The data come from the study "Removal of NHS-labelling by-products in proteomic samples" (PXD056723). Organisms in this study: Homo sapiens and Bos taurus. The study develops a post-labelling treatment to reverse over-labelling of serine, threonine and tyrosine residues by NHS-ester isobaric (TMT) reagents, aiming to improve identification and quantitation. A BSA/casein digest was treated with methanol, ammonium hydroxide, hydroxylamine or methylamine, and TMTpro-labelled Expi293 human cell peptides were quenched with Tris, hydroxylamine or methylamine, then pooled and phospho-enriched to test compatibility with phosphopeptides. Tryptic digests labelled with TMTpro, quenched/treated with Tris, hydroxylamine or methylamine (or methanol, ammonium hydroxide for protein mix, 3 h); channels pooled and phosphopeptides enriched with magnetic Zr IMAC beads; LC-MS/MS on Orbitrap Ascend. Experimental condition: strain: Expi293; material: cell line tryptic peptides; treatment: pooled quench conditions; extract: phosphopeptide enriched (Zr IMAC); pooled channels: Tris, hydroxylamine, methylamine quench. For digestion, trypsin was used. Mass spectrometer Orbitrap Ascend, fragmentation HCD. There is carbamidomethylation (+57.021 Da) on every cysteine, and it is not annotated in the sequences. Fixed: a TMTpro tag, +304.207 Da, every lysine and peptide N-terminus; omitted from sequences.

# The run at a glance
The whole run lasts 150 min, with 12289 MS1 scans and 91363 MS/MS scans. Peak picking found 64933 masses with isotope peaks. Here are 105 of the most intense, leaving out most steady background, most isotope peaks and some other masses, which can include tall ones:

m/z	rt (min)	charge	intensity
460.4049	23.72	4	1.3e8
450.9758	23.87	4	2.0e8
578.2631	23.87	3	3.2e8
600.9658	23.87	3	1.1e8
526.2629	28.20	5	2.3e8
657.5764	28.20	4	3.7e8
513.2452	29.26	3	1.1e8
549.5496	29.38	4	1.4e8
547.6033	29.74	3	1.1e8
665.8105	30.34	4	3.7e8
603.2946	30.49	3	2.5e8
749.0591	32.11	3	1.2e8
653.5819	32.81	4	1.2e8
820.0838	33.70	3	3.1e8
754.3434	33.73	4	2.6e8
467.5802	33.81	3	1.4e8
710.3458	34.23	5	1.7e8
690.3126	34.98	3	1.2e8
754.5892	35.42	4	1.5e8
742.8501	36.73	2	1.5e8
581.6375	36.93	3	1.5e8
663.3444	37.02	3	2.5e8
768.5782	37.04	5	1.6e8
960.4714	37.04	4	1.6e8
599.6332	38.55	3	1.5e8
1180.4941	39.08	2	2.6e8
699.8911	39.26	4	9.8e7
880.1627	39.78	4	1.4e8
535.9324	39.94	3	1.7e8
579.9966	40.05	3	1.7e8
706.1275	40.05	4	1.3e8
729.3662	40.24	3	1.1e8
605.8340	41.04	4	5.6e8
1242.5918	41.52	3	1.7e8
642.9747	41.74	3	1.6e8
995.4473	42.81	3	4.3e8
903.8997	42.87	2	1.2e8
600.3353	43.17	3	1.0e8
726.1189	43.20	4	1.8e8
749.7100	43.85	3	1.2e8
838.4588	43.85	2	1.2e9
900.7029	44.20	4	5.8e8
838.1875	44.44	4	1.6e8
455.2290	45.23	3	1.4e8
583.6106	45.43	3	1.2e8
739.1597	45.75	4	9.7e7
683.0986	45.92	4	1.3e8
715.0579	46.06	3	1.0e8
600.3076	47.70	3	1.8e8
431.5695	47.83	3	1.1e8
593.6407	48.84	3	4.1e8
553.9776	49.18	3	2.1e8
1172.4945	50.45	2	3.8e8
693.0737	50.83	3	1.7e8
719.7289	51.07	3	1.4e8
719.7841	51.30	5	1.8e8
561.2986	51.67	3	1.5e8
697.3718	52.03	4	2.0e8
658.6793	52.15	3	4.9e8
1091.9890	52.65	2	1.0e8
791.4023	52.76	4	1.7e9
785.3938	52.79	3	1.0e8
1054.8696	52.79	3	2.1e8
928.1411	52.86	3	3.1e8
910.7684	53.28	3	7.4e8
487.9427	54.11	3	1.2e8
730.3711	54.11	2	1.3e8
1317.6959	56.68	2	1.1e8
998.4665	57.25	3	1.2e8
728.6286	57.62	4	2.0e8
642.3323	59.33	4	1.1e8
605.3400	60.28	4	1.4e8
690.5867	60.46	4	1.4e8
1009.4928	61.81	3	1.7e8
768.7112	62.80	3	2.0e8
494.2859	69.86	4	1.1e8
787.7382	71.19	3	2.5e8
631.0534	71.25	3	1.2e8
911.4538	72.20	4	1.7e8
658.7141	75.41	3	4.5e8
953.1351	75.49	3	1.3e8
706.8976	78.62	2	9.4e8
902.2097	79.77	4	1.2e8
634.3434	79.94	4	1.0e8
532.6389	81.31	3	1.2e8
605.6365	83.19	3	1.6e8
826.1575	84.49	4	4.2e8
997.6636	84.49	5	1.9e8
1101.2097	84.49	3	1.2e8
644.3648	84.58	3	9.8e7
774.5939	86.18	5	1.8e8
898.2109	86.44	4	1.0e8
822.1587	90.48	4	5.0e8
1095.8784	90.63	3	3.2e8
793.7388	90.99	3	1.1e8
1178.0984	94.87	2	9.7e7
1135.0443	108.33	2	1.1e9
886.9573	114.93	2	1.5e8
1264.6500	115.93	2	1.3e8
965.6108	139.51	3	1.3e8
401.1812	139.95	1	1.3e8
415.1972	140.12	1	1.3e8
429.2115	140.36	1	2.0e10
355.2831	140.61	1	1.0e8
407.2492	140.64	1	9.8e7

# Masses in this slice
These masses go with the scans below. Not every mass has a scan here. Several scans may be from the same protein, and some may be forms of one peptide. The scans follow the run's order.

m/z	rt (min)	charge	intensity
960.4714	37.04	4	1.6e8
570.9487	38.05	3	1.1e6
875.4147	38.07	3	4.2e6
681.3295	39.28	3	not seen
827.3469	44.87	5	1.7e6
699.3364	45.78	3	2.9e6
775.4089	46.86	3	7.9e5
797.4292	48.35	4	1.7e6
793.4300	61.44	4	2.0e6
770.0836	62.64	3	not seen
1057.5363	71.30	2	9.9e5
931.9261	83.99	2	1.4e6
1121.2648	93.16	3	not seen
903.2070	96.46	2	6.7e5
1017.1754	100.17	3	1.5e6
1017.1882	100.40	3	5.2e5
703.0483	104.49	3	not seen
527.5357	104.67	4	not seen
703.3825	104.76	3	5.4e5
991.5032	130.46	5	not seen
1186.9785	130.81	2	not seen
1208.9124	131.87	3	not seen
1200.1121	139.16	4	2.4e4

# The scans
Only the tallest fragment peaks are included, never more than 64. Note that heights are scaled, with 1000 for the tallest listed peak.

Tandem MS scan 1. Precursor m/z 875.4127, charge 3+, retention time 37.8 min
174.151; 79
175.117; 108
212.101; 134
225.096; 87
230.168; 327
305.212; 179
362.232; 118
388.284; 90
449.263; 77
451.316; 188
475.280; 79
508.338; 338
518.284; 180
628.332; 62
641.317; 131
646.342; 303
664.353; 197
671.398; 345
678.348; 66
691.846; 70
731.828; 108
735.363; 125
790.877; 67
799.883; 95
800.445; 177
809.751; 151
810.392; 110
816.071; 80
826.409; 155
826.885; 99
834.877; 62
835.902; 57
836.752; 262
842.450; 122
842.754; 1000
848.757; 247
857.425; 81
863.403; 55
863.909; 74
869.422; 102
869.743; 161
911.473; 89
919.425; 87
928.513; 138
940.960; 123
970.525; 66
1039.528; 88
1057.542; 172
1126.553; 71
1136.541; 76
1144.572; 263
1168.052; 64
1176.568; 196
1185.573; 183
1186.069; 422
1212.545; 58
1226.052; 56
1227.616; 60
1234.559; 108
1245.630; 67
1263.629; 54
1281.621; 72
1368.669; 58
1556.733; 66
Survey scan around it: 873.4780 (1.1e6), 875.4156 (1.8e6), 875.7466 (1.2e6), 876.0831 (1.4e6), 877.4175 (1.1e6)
Best match: GSS(+79.97)QPNLSTSHSEQEYGK
Conf.: high
From: Isoform 2 of Epsin-2 (EPN2, O95208-2) (or a close relative)
Labelled peaks: int(PN) 212.101 | int(SH) 225.096 | intact tag 305.212 | b1 362.232 | b2 449.263 | y1 451.316 | y2 508.338 | b3-H3PO4 518.284 | y8++ 641.317 | b4-H3PO4 646.342 | y3 671.398 | b11-H3PO4++ 691.846 | b11-H2O++ 731.828 | y10++ 735.363 | b13-H3PO4++ 799.883 | y4 800.445 | y12-H2O++ 826.409 | p-H3PO4+++ 842.754 | b6-H3PO4 857.425 | b14-H3PO4++ 863.909 | p-H2O+++ 869.422 | p-NH3+++ 869.743 | y5-NH3 911.473 | y5 928.513 | y14++ 940.960 | b7-H3PO4 970.525 | y6-H2O 1039.528 | y6 1057.542 | y7-H2O 1126.553 | y7 1144.572 | b10-H3PO4 1245.630 | y8-H2O 1263.629 | y8 1281.621 | y9 1368.669 | y11 1556.733

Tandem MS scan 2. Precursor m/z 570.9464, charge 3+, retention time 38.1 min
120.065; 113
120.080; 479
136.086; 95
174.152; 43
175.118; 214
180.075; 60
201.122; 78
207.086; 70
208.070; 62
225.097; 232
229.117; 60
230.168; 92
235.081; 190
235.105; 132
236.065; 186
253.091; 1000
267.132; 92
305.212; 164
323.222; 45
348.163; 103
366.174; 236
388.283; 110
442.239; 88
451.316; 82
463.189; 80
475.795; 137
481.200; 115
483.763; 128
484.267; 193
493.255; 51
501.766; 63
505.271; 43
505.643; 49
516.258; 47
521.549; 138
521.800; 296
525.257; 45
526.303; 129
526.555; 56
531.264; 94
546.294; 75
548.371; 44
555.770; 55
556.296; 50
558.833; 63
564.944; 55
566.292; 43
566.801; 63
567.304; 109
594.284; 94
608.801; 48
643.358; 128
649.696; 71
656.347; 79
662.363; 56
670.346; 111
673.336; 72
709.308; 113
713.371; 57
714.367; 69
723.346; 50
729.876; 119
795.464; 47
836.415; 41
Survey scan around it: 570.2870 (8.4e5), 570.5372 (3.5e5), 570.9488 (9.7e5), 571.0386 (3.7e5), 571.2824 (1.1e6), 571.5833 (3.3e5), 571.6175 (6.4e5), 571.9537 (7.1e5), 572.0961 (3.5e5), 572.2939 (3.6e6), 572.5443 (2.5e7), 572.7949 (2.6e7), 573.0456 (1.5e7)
Best match: CEDGEMFSK
Conf.: moderate
From: CCN family member 1 (CCN1, Q3ZC35, Bos taurus), if the peptide is right
Labelled peaks: F immonium 120.080 | intact tag 305.212 | y1 451.316 | y6-NH3++ 493.255 | y6++ 501.766 | p-H2O+++ 564.944 | a2 566.292 | b2 594.284 | b3 709.308

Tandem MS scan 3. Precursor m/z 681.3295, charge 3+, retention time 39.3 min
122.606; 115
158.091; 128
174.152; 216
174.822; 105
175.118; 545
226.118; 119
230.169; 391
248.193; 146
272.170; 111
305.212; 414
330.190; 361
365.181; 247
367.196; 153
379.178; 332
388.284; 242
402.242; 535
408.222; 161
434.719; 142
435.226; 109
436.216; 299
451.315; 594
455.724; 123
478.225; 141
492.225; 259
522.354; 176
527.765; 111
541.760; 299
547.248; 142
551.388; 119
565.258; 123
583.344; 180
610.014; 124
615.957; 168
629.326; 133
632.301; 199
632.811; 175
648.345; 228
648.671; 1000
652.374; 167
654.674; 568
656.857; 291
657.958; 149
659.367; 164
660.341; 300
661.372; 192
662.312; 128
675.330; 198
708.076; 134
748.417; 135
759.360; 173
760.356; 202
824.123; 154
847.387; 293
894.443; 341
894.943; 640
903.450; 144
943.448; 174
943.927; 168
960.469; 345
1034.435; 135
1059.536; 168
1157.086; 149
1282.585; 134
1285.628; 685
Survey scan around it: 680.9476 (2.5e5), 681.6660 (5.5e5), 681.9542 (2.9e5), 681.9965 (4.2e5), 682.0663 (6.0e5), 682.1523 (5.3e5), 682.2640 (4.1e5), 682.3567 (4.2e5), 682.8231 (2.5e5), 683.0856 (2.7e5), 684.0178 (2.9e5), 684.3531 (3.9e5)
Best match: ERS(+79.97)PEVLSGGEDGAVR
Conf.: high
From: THO complex subunit 6 (THOC6, Q86W42)
Labelled peaks: y1-NH3 158.091 | y1 175.118 | intact tag 305.212 | b3-H3PO4++ 330.190 | b3++ 379.178 | y4 402.242 | b5++ 492.225 | b6++ 541.760 | b8-H2O++ 632.811 | p-H3PO4+++ 648.671 | p-H2O+++ 675.330 | y8 760.356 | y9 847.387 | y10-NH3 943.448 | y10 960.469 | y11 1059.536 | y13 1285.628

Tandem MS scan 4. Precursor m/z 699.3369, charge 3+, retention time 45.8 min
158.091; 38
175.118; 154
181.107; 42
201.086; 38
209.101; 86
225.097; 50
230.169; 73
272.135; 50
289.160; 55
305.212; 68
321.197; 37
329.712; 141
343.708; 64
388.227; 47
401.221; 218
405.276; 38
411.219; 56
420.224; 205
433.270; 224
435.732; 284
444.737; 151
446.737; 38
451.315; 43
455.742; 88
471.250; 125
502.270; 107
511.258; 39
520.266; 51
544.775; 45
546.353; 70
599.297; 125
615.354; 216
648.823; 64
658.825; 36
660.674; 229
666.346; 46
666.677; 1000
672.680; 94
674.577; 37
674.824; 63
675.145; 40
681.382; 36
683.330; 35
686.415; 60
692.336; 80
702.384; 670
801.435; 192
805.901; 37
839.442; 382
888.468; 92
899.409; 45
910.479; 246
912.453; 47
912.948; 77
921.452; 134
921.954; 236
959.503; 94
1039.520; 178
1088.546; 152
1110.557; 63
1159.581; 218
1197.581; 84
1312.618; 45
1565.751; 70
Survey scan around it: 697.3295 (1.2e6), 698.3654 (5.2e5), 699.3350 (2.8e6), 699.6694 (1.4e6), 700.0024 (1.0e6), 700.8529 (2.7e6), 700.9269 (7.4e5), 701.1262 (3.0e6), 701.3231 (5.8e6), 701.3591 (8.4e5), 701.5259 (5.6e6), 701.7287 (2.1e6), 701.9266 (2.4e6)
Best match: QLS(+79.97)ADSAEAHSLNVNR
Conf.: very high
From: Serine/threonine-protein kinase SIK3 (SIK3, Q9Y2K2)
Labelled peaks: y1-NH3 158.091 | y1 175.118 | int(AH-CO) 181.107 | int(AE) 201.086 | int(AH) 209.101 | int(HS) 225.097 | y2-NH3 272.135 | y2 289.160 | intact tag 305.212 | y3 388.227 | a1 405.276 | y7-H2O++ 411.219 | y7++ 420.224 | b1 433.270 | y8-H2O++ 446.737 | y8++ 455.742 | y4 502.270 | y9-H2O++ 511.258 | y9++ 520.266 | b2 546.353 | y11++ 599.297 | y5 615.354 | b10-H3PO4++ 648.823 | p-H3PO4+++ 666.677 | y13-H2O++ 683.330 | b4-H3PO4 686.415 | y13++ 692.336 | y6 702.384 | b5-H3PO4 801.435 | b13-H3PO4++ 805.901 | y7 839.442 | b6-H3PO4 888.468 | b5 899.409 | y8 910.479 | b15-H3PO4++ 912.453 | b15-H3PO4++ M+1 912.948 | b7-H3PO4 959.503 | y9 1039.520 | b8-H3PO4 1088.546 | y10 1110.557 | b9-H3PO4 1159.581 | y11 1197.581 | y12 1312.618 | y15-H3PO4 1565.751

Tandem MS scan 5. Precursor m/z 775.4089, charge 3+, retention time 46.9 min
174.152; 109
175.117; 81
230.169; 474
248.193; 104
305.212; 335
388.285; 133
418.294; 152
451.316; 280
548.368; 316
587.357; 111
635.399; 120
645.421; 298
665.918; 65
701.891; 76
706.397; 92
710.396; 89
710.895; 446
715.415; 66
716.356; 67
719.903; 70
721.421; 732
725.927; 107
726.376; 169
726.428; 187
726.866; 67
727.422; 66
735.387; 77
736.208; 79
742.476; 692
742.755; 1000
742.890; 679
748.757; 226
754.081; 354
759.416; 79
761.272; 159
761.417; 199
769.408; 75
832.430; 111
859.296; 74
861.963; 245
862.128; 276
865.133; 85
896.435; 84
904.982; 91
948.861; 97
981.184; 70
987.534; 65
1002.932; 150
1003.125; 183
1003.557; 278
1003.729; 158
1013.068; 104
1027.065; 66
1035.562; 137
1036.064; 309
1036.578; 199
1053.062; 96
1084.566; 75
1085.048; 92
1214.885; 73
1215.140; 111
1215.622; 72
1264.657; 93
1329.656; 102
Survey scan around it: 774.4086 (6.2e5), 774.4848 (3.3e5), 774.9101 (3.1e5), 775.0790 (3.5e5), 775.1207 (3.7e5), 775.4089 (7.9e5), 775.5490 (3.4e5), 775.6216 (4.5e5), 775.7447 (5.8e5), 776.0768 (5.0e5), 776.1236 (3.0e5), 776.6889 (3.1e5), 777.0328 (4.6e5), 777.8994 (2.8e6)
Best match: LSM(+15.99)EDSKS(+79.97)PPPK
Conf.: high
Other contenders: LSM(+15.99)EDS(+79.97)KSPPPK (very low)
Same sequence; the site is what is uncertain.
From: Regulation of nuclear pre-mRNA domain-containing protein 1B (RPRD1B, Q9NQG5)
Labelled peaks, taking the likeliest candidate: intact tag 305.212 | b1 418.294 | y1 451.316 | y2 548.368 | y3 645.421 | y7-H3PO4++ 665.918 | y7-NH3++ 706.397 | y4 742.476 | p-H3PO4+++ 742.755 | b8-H3PO4++ 742.890 | p-CH4SO+++ 754.081 | p-H2O+++ 769.408 | b5-CH4SO 832.430 | b5 896.435 | y11-H3PO4++ 904.982

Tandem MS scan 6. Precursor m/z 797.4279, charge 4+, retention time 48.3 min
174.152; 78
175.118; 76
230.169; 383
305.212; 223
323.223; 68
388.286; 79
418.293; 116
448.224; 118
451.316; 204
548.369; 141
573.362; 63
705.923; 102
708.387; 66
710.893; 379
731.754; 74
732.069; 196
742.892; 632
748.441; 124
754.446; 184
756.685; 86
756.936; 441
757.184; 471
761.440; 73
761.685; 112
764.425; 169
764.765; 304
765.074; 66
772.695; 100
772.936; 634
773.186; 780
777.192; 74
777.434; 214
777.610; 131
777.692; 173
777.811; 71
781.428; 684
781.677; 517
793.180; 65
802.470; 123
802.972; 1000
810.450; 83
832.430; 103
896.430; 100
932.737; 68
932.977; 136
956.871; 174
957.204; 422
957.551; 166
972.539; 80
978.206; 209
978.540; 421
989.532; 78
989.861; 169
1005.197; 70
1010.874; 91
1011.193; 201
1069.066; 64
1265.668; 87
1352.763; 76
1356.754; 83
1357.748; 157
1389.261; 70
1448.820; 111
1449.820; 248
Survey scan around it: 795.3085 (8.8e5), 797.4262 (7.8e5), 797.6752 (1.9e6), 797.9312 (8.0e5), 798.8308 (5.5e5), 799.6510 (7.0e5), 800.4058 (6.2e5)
Against scan 5, the neutral mass is about 862.48 Da heavier. Recurring here: that scan's b1, b5 and y1.
Best match: LSM(+15.99)EDSKS(+79.97)PPPKATEEK
Conf.: high
Other contenders: LSM(+15.99)EDS(+79.97)KSPPPKATEEK (very low)
Same sequence; the site is what is uncertain.
From: Regulation of nuclear pre-mRNA domain-containing protein 1B (RPRD1B, Q9NQG5)
Labelled peaks, taking the likeliest candidate: intact tag 305.212 | b1 418.293 | y1 451.316 | y7++ 705.923 | b7++ 708.387 | b8-H3PO4++ 742.892 | y8++ 754.446 | y12+++ 764.425 | y12+++ M+1 764.765 | p-H3PO4++++ 772.936 | p-H3PO4++++ M+1 773.186 | p-CH4SO++++ 781.428 | p-CH4SO++++ M+1 781.677 | p-NH3++++ 793.180 | y9++ 802.972 | y4 810.450 | b5-CH4SO 832.430 | b5 896.430

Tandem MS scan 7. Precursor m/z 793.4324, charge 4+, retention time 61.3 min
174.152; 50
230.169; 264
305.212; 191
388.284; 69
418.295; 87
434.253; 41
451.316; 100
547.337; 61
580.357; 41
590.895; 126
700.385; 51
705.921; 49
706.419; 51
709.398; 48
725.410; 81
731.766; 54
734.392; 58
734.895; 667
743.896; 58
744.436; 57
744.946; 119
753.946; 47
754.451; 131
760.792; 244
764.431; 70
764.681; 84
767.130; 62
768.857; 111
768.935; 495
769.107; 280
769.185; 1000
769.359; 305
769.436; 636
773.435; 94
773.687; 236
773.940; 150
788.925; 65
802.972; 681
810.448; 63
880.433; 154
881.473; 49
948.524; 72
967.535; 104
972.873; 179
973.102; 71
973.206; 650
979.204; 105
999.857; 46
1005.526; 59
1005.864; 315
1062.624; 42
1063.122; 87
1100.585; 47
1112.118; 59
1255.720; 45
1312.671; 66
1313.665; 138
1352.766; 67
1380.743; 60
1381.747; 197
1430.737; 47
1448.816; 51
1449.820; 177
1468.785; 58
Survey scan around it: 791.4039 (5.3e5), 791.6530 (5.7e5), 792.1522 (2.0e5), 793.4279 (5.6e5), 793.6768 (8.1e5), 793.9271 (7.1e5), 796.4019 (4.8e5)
Relative to scan 6, this peptide measures about 15.98 Da lighter. Recurring here: scan 6's b1, y1, y4, y7++, y8++, y9++ and y12+++. Moved by the same mass, divided by the ion's charge: that scan's b5 to 880.433, b7++ to 700.385.
Best match: LSMEDSKS(+79.97)PPPKATEEK
Conf.: very high
From: Regulation of nuclear pre-mRNA domain-containing protein 1B (RPRD1B, Q9NQG5)
Labelled peaks: intact tag 305.212 | b1 418.295 | y1 451.316 | y2 580.357 | b7++ 700.385 | y7++ 705.921 | y7++ M+1 706.419 | y3 709.398 | b8-H3PO4++ 734.895 | y8++ 754.451 | y12+++ 764.431 | p-H3PO4++++ 768.935 | p-H3PO4++++ M+1 769.185 | p-H3PO4++++ M+2 769.436 | p-H2O++++ 788.925 | y9++ 802.972 | y4 810.448 | b5 880.433 | b7-H2O 1381.747 | b8-H3PO4 1468.785

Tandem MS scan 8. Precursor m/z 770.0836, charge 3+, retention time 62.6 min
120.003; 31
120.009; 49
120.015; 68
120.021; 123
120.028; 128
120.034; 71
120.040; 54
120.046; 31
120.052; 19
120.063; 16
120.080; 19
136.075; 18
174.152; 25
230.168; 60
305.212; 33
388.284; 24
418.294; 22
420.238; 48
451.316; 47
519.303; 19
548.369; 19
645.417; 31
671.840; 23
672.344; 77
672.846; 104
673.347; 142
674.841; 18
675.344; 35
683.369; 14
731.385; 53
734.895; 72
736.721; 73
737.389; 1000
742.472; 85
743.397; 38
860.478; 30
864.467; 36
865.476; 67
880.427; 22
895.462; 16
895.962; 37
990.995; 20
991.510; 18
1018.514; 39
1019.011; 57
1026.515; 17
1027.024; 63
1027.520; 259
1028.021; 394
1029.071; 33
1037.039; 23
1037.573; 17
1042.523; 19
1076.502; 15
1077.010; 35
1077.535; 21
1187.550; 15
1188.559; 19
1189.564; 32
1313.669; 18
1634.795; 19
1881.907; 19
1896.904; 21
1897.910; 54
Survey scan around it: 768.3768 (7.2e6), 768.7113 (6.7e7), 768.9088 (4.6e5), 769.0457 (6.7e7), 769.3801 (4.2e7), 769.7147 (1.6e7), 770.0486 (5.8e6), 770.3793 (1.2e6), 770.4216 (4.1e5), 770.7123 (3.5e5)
Compared with scan 5, this peptide measures about 15.98 Da lighter. Recurring here: that scan's b1, y1, y2, y3 and y4.
Best match: LSMEDSKS(+79.97)PPPK
Conf.: moderate
Other contenders: LSMEDS(+79.97)KSPPPK (very low)
Same sequence; the site is what is uncertain.
From: Regulation of nuclear pre-mRNA domain-containing protein 1B (RPRD1B, Q9NQG5)
Labelled peaks, taking the likeliest candidate: intact tag 305.212 | b1 418.294 | y1 451.316 | y2 548.369 | y3 645.417 | b8-H3PO4++ 734.895 | y4 742.472 | b5 880.427

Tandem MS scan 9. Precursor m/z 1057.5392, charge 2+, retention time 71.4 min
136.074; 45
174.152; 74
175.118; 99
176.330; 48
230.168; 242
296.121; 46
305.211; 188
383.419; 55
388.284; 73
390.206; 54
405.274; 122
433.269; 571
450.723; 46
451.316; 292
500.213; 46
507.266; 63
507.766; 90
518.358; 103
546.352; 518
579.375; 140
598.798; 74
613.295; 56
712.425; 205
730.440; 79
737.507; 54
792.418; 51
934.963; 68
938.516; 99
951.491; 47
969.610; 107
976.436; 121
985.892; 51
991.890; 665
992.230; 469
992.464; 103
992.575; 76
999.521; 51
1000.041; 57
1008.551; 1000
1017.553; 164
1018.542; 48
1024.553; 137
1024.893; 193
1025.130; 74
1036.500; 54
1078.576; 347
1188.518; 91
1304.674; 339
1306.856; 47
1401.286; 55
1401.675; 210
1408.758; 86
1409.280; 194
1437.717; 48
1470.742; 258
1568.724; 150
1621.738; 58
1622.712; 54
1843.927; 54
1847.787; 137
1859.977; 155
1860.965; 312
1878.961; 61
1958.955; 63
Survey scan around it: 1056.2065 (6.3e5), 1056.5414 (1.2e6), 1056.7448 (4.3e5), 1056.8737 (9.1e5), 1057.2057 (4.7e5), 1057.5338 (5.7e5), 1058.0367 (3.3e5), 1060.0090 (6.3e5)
Best match: QLPS(+79.97)PEPCEIQK
Conf.: very high
From: Deubiquitinase MYSM1 (MYSM1, Q5VVJ2)
Labelled peaks: intact tag 305.211 | a1 405.274 | b1 433.269 | y1 451.316 | int(PCEI) 500.213 | a2 518.358 | b2 546.352 | y2 579.375 | b4-H3PO4 712.425 | y11-H3PO4++ 792.418 | b6-H3PO4 938.516 | p-H3PO4++ 1008.551 | b6 1036.500 | y6 1078.576 | y8 1304.674 | b10-H3PO4 1437.717 | y10-H3PO4 1470.742 | y10 1568.724

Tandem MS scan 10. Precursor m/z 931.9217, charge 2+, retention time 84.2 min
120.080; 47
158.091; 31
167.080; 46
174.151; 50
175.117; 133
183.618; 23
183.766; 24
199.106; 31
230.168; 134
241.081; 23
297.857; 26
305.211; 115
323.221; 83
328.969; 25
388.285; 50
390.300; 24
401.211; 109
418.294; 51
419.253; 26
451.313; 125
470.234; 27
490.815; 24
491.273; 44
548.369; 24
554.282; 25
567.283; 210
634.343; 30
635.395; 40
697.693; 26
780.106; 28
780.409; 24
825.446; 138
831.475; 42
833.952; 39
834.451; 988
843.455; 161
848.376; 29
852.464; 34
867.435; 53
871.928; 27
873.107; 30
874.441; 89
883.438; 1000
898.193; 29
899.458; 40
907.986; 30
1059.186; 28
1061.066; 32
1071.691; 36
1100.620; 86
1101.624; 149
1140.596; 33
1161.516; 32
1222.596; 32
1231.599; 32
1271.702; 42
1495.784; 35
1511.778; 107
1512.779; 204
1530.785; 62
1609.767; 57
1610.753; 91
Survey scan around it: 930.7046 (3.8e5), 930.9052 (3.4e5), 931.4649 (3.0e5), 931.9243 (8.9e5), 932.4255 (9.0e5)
Best match: no reliable match

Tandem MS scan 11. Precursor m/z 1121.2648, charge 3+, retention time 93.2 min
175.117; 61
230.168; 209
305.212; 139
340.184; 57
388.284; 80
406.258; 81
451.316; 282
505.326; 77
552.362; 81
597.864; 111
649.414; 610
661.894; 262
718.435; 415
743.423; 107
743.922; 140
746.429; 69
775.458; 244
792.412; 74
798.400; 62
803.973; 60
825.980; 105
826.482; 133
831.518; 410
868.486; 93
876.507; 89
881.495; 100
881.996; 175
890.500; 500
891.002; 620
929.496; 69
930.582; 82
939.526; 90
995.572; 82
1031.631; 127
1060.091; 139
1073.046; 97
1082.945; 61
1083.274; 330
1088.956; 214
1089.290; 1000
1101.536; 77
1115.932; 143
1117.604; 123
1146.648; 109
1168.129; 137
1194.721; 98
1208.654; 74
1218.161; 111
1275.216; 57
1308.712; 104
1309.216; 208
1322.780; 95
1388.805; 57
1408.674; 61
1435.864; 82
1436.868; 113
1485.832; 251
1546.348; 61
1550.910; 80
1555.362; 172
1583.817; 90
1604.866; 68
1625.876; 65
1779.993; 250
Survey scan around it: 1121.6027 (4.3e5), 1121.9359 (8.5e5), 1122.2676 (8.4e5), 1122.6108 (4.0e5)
Best match: not identified

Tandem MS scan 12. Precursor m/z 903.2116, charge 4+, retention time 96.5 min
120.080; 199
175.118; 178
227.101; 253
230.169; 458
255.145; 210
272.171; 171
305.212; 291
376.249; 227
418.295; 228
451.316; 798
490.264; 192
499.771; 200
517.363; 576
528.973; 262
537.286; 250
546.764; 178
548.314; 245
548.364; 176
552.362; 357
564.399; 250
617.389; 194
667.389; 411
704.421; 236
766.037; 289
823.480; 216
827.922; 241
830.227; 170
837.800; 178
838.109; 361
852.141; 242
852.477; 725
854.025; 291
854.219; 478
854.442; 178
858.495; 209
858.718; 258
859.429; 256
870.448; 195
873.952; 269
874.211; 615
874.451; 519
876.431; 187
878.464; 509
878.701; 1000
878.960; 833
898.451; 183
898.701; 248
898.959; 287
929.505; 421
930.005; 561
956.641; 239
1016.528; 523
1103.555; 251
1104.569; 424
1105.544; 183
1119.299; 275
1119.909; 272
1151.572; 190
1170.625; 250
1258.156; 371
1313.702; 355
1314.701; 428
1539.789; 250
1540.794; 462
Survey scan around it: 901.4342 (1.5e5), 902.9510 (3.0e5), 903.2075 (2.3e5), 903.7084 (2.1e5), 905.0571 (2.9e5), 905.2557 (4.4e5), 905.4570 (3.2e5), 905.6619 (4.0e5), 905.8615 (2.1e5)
Best match: ALQSHSS(+79.97)PEGKEEPEPLSPELEYIPR via the M+2 peak
Conf.: low
Other contenders: ALQSHS(+79.97)SPEGKEEPEPLSPELEYIPR via the M+2 peak (very low)
Same sequence; the site is what is uncertain.
From: Isoform 2 of Probable thioesterase PNKD (PNKD, Q8N490-2) (or a close relative)
Labelled peaks, taking the likeliest candidate: y1 175.118 | y2-NH3 255.145 | y2 272.171 | intact tag 305.212 | b1 376.249 | y8-H2O++ 499.771 | y4 548.314 | b3 617.389 | b4 704.421 | p-NH3++++ 898.451 | p-NH3++++ M+1 898.701 | p-NH3++++ M+2 898.959 | y8 1016.528 | y9 1103.555 | y11 1313.702 | y11 M+1 1314.701 | y13 1539.789 | y13 M+1 1540.794

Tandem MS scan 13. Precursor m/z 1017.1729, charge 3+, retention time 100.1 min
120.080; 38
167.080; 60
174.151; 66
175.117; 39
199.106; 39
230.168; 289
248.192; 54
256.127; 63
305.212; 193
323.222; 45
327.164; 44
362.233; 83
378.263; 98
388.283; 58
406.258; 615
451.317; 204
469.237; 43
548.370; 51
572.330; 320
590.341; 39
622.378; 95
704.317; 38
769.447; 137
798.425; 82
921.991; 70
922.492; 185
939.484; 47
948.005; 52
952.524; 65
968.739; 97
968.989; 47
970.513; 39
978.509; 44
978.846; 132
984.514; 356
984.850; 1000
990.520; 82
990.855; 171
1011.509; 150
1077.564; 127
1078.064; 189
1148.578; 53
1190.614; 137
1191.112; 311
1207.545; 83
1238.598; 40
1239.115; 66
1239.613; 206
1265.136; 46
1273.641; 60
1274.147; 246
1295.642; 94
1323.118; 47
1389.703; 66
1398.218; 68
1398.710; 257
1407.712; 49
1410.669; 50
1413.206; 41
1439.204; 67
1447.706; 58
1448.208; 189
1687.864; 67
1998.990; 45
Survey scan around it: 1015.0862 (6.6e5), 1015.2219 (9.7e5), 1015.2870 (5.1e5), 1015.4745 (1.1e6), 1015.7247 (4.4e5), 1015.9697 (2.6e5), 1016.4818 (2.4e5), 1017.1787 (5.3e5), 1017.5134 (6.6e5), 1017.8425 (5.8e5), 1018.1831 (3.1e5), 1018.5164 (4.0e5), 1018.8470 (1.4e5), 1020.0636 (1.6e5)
Best match: TPS(+79.97)PEPVDKDFYSEFGNK
Conf.: very high
From: Nischarin (NISCH, Q9Y2I1)
Labelled peaks: F immonium 120.080 | intact tag 305.212 | a1 378.263 | b1 406.258 | y1 451.317 | b3-H3PO4 572.330 | y3 622.378 | y4 769.447 | b5-H3PO4 798.425 | y10++ 921.991 | p-H3PO4+++ 984.514 | p-H3PO4+++ M+1 984.850 | p-NH3+++ 1011.509 | y13++ 1077.564 | y13++ M+1 1078.064 | y7 1148.578 | y15++ 1190.614 | y15++ M+1 1191.112 | b8 1207.545 | y17-H3PO4++ 1273.641 | y8 1295.642 | y9 1410.669

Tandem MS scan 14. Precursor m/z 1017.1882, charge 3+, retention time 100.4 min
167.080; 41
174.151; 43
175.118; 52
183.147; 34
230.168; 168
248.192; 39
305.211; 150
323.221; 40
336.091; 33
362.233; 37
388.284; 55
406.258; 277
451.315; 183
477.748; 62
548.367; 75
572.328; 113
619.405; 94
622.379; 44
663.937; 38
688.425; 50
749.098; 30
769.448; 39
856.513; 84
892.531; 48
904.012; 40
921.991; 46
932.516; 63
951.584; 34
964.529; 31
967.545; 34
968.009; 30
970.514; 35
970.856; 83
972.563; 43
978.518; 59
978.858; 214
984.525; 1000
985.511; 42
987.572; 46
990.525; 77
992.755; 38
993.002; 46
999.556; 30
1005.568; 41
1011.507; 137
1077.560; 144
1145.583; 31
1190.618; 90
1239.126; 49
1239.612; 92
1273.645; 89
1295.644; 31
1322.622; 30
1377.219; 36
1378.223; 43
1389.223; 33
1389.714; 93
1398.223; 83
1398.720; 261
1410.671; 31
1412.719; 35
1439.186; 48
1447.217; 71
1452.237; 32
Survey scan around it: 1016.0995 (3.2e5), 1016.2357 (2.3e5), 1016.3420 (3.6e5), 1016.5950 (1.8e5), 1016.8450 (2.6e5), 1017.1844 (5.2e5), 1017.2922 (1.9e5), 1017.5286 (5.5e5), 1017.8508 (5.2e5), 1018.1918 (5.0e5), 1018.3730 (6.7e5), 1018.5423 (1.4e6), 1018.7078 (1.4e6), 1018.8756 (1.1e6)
Same precursor as scan 13 and at about the same time. The peaks in common include scan 13's y1, y3, y4, y8, y9, y10++, y13++ and y15++.
Best match: TPS(+79.97)PEPVDKDFYSEFGNK
Conf.: high
From: Nischarin (NISCH, Q9Y2I1)
Labelled peaks: intact tag 305.211 | b1 406.258 | y1 451.315 | b3-H3PO4 572.328 | y3 622.379 | y4 769.448 | y10++ 921.991 | p-H3PO4+++ 984.525 | y6 985.511 | p-NH3+++ 1011.507 | y13++ 1077.560 | y15++ 1190.618 | y17-H3PO4++ 1273.645 | y8 1295.644 | y17++ 1322.622 | y9 1410.671

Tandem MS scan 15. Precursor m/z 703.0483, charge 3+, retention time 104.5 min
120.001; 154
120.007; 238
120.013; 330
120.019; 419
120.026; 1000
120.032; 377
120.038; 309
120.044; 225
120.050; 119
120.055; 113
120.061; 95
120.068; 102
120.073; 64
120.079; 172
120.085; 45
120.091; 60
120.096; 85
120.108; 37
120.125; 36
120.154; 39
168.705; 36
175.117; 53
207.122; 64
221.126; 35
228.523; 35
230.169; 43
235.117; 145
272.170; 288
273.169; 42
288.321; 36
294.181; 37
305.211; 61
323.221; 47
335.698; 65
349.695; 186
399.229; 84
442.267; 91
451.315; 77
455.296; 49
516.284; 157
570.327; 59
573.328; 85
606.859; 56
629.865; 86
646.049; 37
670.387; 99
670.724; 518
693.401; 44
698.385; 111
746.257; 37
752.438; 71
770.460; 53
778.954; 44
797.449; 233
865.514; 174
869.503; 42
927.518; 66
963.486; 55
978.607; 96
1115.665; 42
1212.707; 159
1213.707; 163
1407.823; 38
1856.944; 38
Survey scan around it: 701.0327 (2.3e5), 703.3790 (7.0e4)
Best match: HQQVPHILQGLLS(+79.97)PR
Conf.: very high
From: Serine/threonine-protein kinase SIK3 (SIK3, Q9Y2K2)
Labelled peaks: y1 175.117 | y2 272.170 | intact tag 305.211 | b3++ 349.695 | b4++ 399.229 | b1 442.267 | b6++ 516.284 | b2 570.327 | y11-H3PO4++ 606.859 | p-H3PO4+++ 670.387 | b9++ 693.401 | b3 698.385 | y7-H3PO4 752.438 | b4 797.449 | y8-H3PO4 865.514 | b13-H3PO4++ 869.503 | y8 963.486 | y9-H3PO4 978.607 | y10-H3PO4 1115.665 | y11-H3PO4 1212.707 | y11-H3PO4 M+1 1213.707

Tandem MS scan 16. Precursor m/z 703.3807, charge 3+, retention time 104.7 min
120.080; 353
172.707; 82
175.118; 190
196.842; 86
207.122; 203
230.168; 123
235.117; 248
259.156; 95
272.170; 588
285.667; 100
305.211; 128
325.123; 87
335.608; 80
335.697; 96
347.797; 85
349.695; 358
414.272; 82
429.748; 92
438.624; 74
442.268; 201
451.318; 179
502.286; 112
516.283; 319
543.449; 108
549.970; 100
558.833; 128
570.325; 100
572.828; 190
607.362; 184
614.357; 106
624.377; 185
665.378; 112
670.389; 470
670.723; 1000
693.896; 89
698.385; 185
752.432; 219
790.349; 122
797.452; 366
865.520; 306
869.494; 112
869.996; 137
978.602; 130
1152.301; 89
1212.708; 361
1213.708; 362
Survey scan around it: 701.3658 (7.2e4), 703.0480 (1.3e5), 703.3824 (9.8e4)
Best match: HQQVPHILQGLLS(+79.97)PR via the M+1 peak
Conf.: very high
From: Serine/threonine-protein kinase SIK3 (SIK3, Q9Y2K2)
Labelled peaks: y1 175.118 | int(PH-CO) 207.122 | int(PH) 235.117 | y2 272.170 | b2++ 285.667 | intact tag 305.211 | b3++ 349.695 | a1 414.272 | b1 442.268 | b6++ 516.283 | b2 570.325 | b7++ 572.828 | y6-H3PO4 624.377 | p-H3PO4+++ 670.389 | p-H3PO4+++ M+1 670.723 | b3 698.385 | y7-H3PO4 752.432 | b4 797.452 | y8-H3PO4 865.520 | b13-H3PO4++ 869.494 | b13-H3PO4++ M+1 869.996 | y9-H3PO4 978.602 | y11-H3PO4 1212.708 | y11-H3PO4 M+1 1213.708

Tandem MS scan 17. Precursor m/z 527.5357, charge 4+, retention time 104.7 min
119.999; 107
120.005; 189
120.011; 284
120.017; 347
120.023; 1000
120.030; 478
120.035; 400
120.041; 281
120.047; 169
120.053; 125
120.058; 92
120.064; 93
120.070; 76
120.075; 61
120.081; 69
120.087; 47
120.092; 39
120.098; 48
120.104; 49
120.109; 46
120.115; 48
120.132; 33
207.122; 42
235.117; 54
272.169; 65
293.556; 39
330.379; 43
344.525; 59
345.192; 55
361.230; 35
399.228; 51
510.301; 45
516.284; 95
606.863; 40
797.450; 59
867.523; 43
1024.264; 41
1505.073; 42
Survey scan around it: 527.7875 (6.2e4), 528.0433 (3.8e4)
Same neutral mass as scan 15, at another charge and at about the same time. The peaks in common include scan 15's b4, b4++, b6++ and y2.
Best match: HQQVPHILQGLLS(+79.97)PR
Conf.: low
From: Serine/threonine-protein kinase SIK3 (SIK3, Q9Y2K2), if the peptide is right
Labelled peaks: y2 272.169 | b6+++ 344.525 | b4++ 399.228 | b6++ 516.284 | y11-H3PO4++ 606.863 | b4 797.450

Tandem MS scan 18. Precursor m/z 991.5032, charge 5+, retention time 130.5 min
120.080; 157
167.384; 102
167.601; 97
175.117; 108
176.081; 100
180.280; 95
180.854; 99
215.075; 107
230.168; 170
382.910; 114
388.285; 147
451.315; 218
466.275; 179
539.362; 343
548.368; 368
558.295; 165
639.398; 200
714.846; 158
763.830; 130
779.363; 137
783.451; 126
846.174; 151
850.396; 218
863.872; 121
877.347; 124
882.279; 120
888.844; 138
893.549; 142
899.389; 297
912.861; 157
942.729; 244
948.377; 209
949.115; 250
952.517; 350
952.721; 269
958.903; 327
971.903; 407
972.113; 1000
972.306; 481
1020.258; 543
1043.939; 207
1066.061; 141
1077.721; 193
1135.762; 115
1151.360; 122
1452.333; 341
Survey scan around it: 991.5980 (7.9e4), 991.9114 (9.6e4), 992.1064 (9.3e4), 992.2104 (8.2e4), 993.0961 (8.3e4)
Best match: RLLEDS(+79.97)DS(+79.97)EDEAAPSPLQPALRPNPTAILDEAPKPK
Conf.: high
From: Splicing factor YJU2 (YJU2, Q9BW85)
Labelled peaks: y1 451.315 | b5++ 466.275 | y4++ 539.362 | y2 548.368 | b7-H3PO4++ 558.295 | y6++ 639.398 | b10-H3PO4++ 763.830 | y18+++ 846.174 | b12-H3PO4++ 863.872 | b11++ 877.347 | y19+++ 888.844 | b13-H3PO4++ 899.389 | b12++ 912.861 | b13++ 948.377 | y21+++ 958.903 | p-H3PO4^5 971.903 | y23+++ 1020.258 | y24+++ 1043.939 | y4 1077.721

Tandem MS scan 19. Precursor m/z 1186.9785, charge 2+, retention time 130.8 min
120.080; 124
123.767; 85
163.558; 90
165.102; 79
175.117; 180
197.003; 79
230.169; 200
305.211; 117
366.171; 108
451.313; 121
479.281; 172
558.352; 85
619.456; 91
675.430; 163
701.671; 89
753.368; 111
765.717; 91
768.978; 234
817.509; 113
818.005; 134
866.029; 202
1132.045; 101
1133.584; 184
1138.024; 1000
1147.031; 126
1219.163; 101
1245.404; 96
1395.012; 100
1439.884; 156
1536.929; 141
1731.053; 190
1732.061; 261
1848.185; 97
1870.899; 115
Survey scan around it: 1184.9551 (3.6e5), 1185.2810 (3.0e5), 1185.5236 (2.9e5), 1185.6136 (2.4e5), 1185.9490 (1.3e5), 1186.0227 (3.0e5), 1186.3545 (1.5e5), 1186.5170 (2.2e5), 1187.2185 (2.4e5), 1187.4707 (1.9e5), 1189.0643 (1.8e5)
Best match: no reliable match

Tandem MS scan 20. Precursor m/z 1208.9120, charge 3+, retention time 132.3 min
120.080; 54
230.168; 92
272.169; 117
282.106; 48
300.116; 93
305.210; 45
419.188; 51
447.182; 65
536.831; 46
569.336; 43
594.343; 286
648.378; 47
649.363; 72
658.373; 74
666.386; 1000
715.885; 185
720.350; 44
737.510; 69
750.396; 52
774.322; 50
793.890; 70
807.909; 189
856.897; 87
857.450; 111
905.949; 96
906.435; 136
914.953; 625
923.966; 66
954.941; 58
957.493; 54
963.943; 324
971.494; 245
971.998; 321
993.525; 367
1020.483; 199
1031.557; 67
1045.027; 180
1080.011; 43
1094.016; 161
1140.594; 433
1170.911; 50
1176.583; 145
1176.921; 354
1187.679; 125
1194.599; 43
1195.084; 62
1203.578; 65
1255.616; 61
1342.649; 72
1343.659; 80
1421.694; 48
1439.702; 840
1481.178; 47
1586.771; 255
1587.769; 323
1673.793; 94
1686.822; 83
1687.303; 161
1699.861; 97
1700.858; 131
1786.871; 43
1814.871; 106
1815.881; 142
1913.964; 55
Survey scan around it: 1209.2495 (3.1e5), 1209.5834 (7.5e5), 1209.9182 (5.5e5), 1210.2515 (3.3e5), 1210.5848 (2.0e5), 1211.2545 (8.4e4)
Best match: no peptide assigned

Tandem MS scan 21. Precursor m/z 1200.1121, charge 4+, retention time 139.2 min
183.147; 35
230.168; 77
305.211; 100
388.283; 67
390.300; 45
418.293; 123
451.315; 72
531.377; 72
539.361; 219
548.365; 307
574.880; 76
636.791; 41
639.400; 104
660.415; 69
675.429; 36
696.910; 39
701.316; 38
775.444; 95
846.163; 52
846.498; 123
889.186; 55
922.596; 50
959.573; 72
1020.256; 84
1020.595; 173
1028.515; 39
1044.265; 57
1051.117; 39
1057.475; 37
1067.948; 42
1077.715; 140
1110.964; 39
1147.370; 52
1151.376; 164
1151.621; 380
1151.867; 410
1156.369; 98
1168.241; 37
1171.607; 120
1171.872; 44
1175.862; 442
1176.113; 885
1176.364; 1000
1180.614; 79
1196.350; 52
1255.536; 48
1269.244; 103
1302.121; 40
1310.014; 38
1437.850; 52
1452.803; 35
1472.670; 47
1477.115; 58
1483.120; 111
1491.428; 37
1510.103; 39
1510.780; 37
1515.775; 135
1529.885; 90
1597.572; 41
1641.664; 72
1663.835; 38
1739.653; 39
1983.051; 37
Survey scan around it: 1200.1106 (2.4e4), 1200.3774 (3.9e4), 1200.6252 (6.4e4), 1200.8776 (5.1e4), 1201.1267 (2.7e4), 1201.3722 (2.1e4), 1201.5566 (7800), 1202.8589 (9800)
Against scan 18, the neutral mass is about 156.06 Da lighter. Recurring here: that scan's y1, y2, y4, y4++, y6++, y18+++ and y23+++.
Best match: LLEDS(+79.97)DS(+79.97)EDEAAPSPLQPALRPNPTAILDEAPKPK
Conf.: high
From: Splicing factor YJU2 (YJU2, Q9BW85)
Labelled peaks: intact tag 305.211 | a1 390.300 | b1 418.293 | y1 451.315 | b2 531.377 | y4++ 539.361 | y2 548.365 | y5++ 574.880 | y6++ 639.400 | b3 660.415 | y7++ 696.910 | b4 775.444 | y18+++ 846.163 | y18+++ M+1 846.498 | y23+++ 1020.256 | y23+++ M+1 1020.595 | b6 1057.475 | y4 1077.715 | b8-H3PO4 1255.536 | y21++ 1437.850 | y23++ 1529.885 | b10 1597.572 | b12-H3PO4 1641.664 | b12 1739.653

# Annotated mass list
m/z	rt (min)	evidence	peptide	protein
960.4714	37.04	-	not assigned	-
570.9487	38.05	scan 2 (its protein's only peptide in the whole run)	CEDGEMFSK (uncertain)	CCN1, if the peptide is right (rests on one peptide)
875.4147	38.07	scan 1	GSS(+79.97)QPNLSTSHSEQEYGK	EPN2 (or a close relative)
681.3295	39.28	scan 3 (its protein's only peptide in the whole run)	ERS(+79.97)PEVLSGGEDGAVR	THOC6 (rests on one peptide)
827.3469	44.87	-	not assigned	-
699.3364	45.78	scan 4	QLS(+79.97)ADSAEAHSLNVNR	SIK3
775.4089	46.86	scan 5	LSM(+15.99)EDSKS(+79.97)PPPK (site uncertain)	RPRD1B
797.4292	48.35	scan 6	LSM(+15.99)EDSKS(+79.97)PPPKATEEK (site uncertain)	RPRD1B
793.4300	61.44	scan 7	LSMEDSKS(+79.97)PPPKATEEK	RPRD1B
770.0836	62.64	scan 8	LSMEDSKS(+79.97)PPPK (site uncertain)	RPRD1B
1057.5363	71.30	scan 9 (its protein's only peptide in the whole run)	QLPS(+79.97)PEPCEIQK	MYSM1 (rests on one peptide)
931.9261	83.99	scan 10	not assigned	-
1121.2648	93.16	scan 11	not assigned	-
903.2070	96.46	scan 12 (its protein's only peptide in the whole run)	ALQSHSS(+79.97)PEGKEEPEPLSPELEYIPR via the M+2 peak (site uncertain)	PNKD (or a close relative) (rests on one peptide)
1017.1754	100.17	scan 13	TPS(+79.97)PEPVDKDFYSEFGNK	NISCH
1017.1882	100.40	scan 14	TPS(+79.97)PEPVDKDFYSEFGNK	NISCH
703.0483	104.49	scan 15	HQQVPHILQGLLS(+79.97)PR	SIK3
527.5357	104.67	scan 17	HQQVPHILQGLLS(+79.97)PR (uncertain)	SIK3, if the peptide is right
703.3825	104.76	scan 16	HQQVPHILQGLLS(+79.97)PR via the M+1 peak	SIK3
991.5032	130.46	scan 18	RLLEDS(+79.97)DS(+79.97)EDEAAPSPLQPALRPNPTAILDEAPKPK	YJU2
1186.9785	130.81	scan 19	not assigned	-
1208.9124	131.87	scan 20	not assigned	-
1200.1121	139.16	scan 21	LLEDS(+79.97)DS(+79.97)EDEAAPSPLQPALRPNPTAILDEAPKPK	YJU2

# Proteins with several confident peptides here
- Scans 4, 15 and 16: 2 peptides of Serine/threonine-protein kinase SIK3 (SIK3, Q9Y2K2). These scans cover residues 864-879 and 962-976 of its 1321 residues. Scan 17 may belong here too.
- Scans 5, 6, 7 and 8: 2 peptides of Regulation of nuclear pre-mRNA domain-containing protein 1B (RPRD1B, Q9NQG5). These scans cover residues 127-143 of its 326 residues.
- Scans 18 and 21: 2 peptides of Splicing factor YJU2 (YJU2, Q9BW85). These scans cover residues 206-241 of its 323 residues.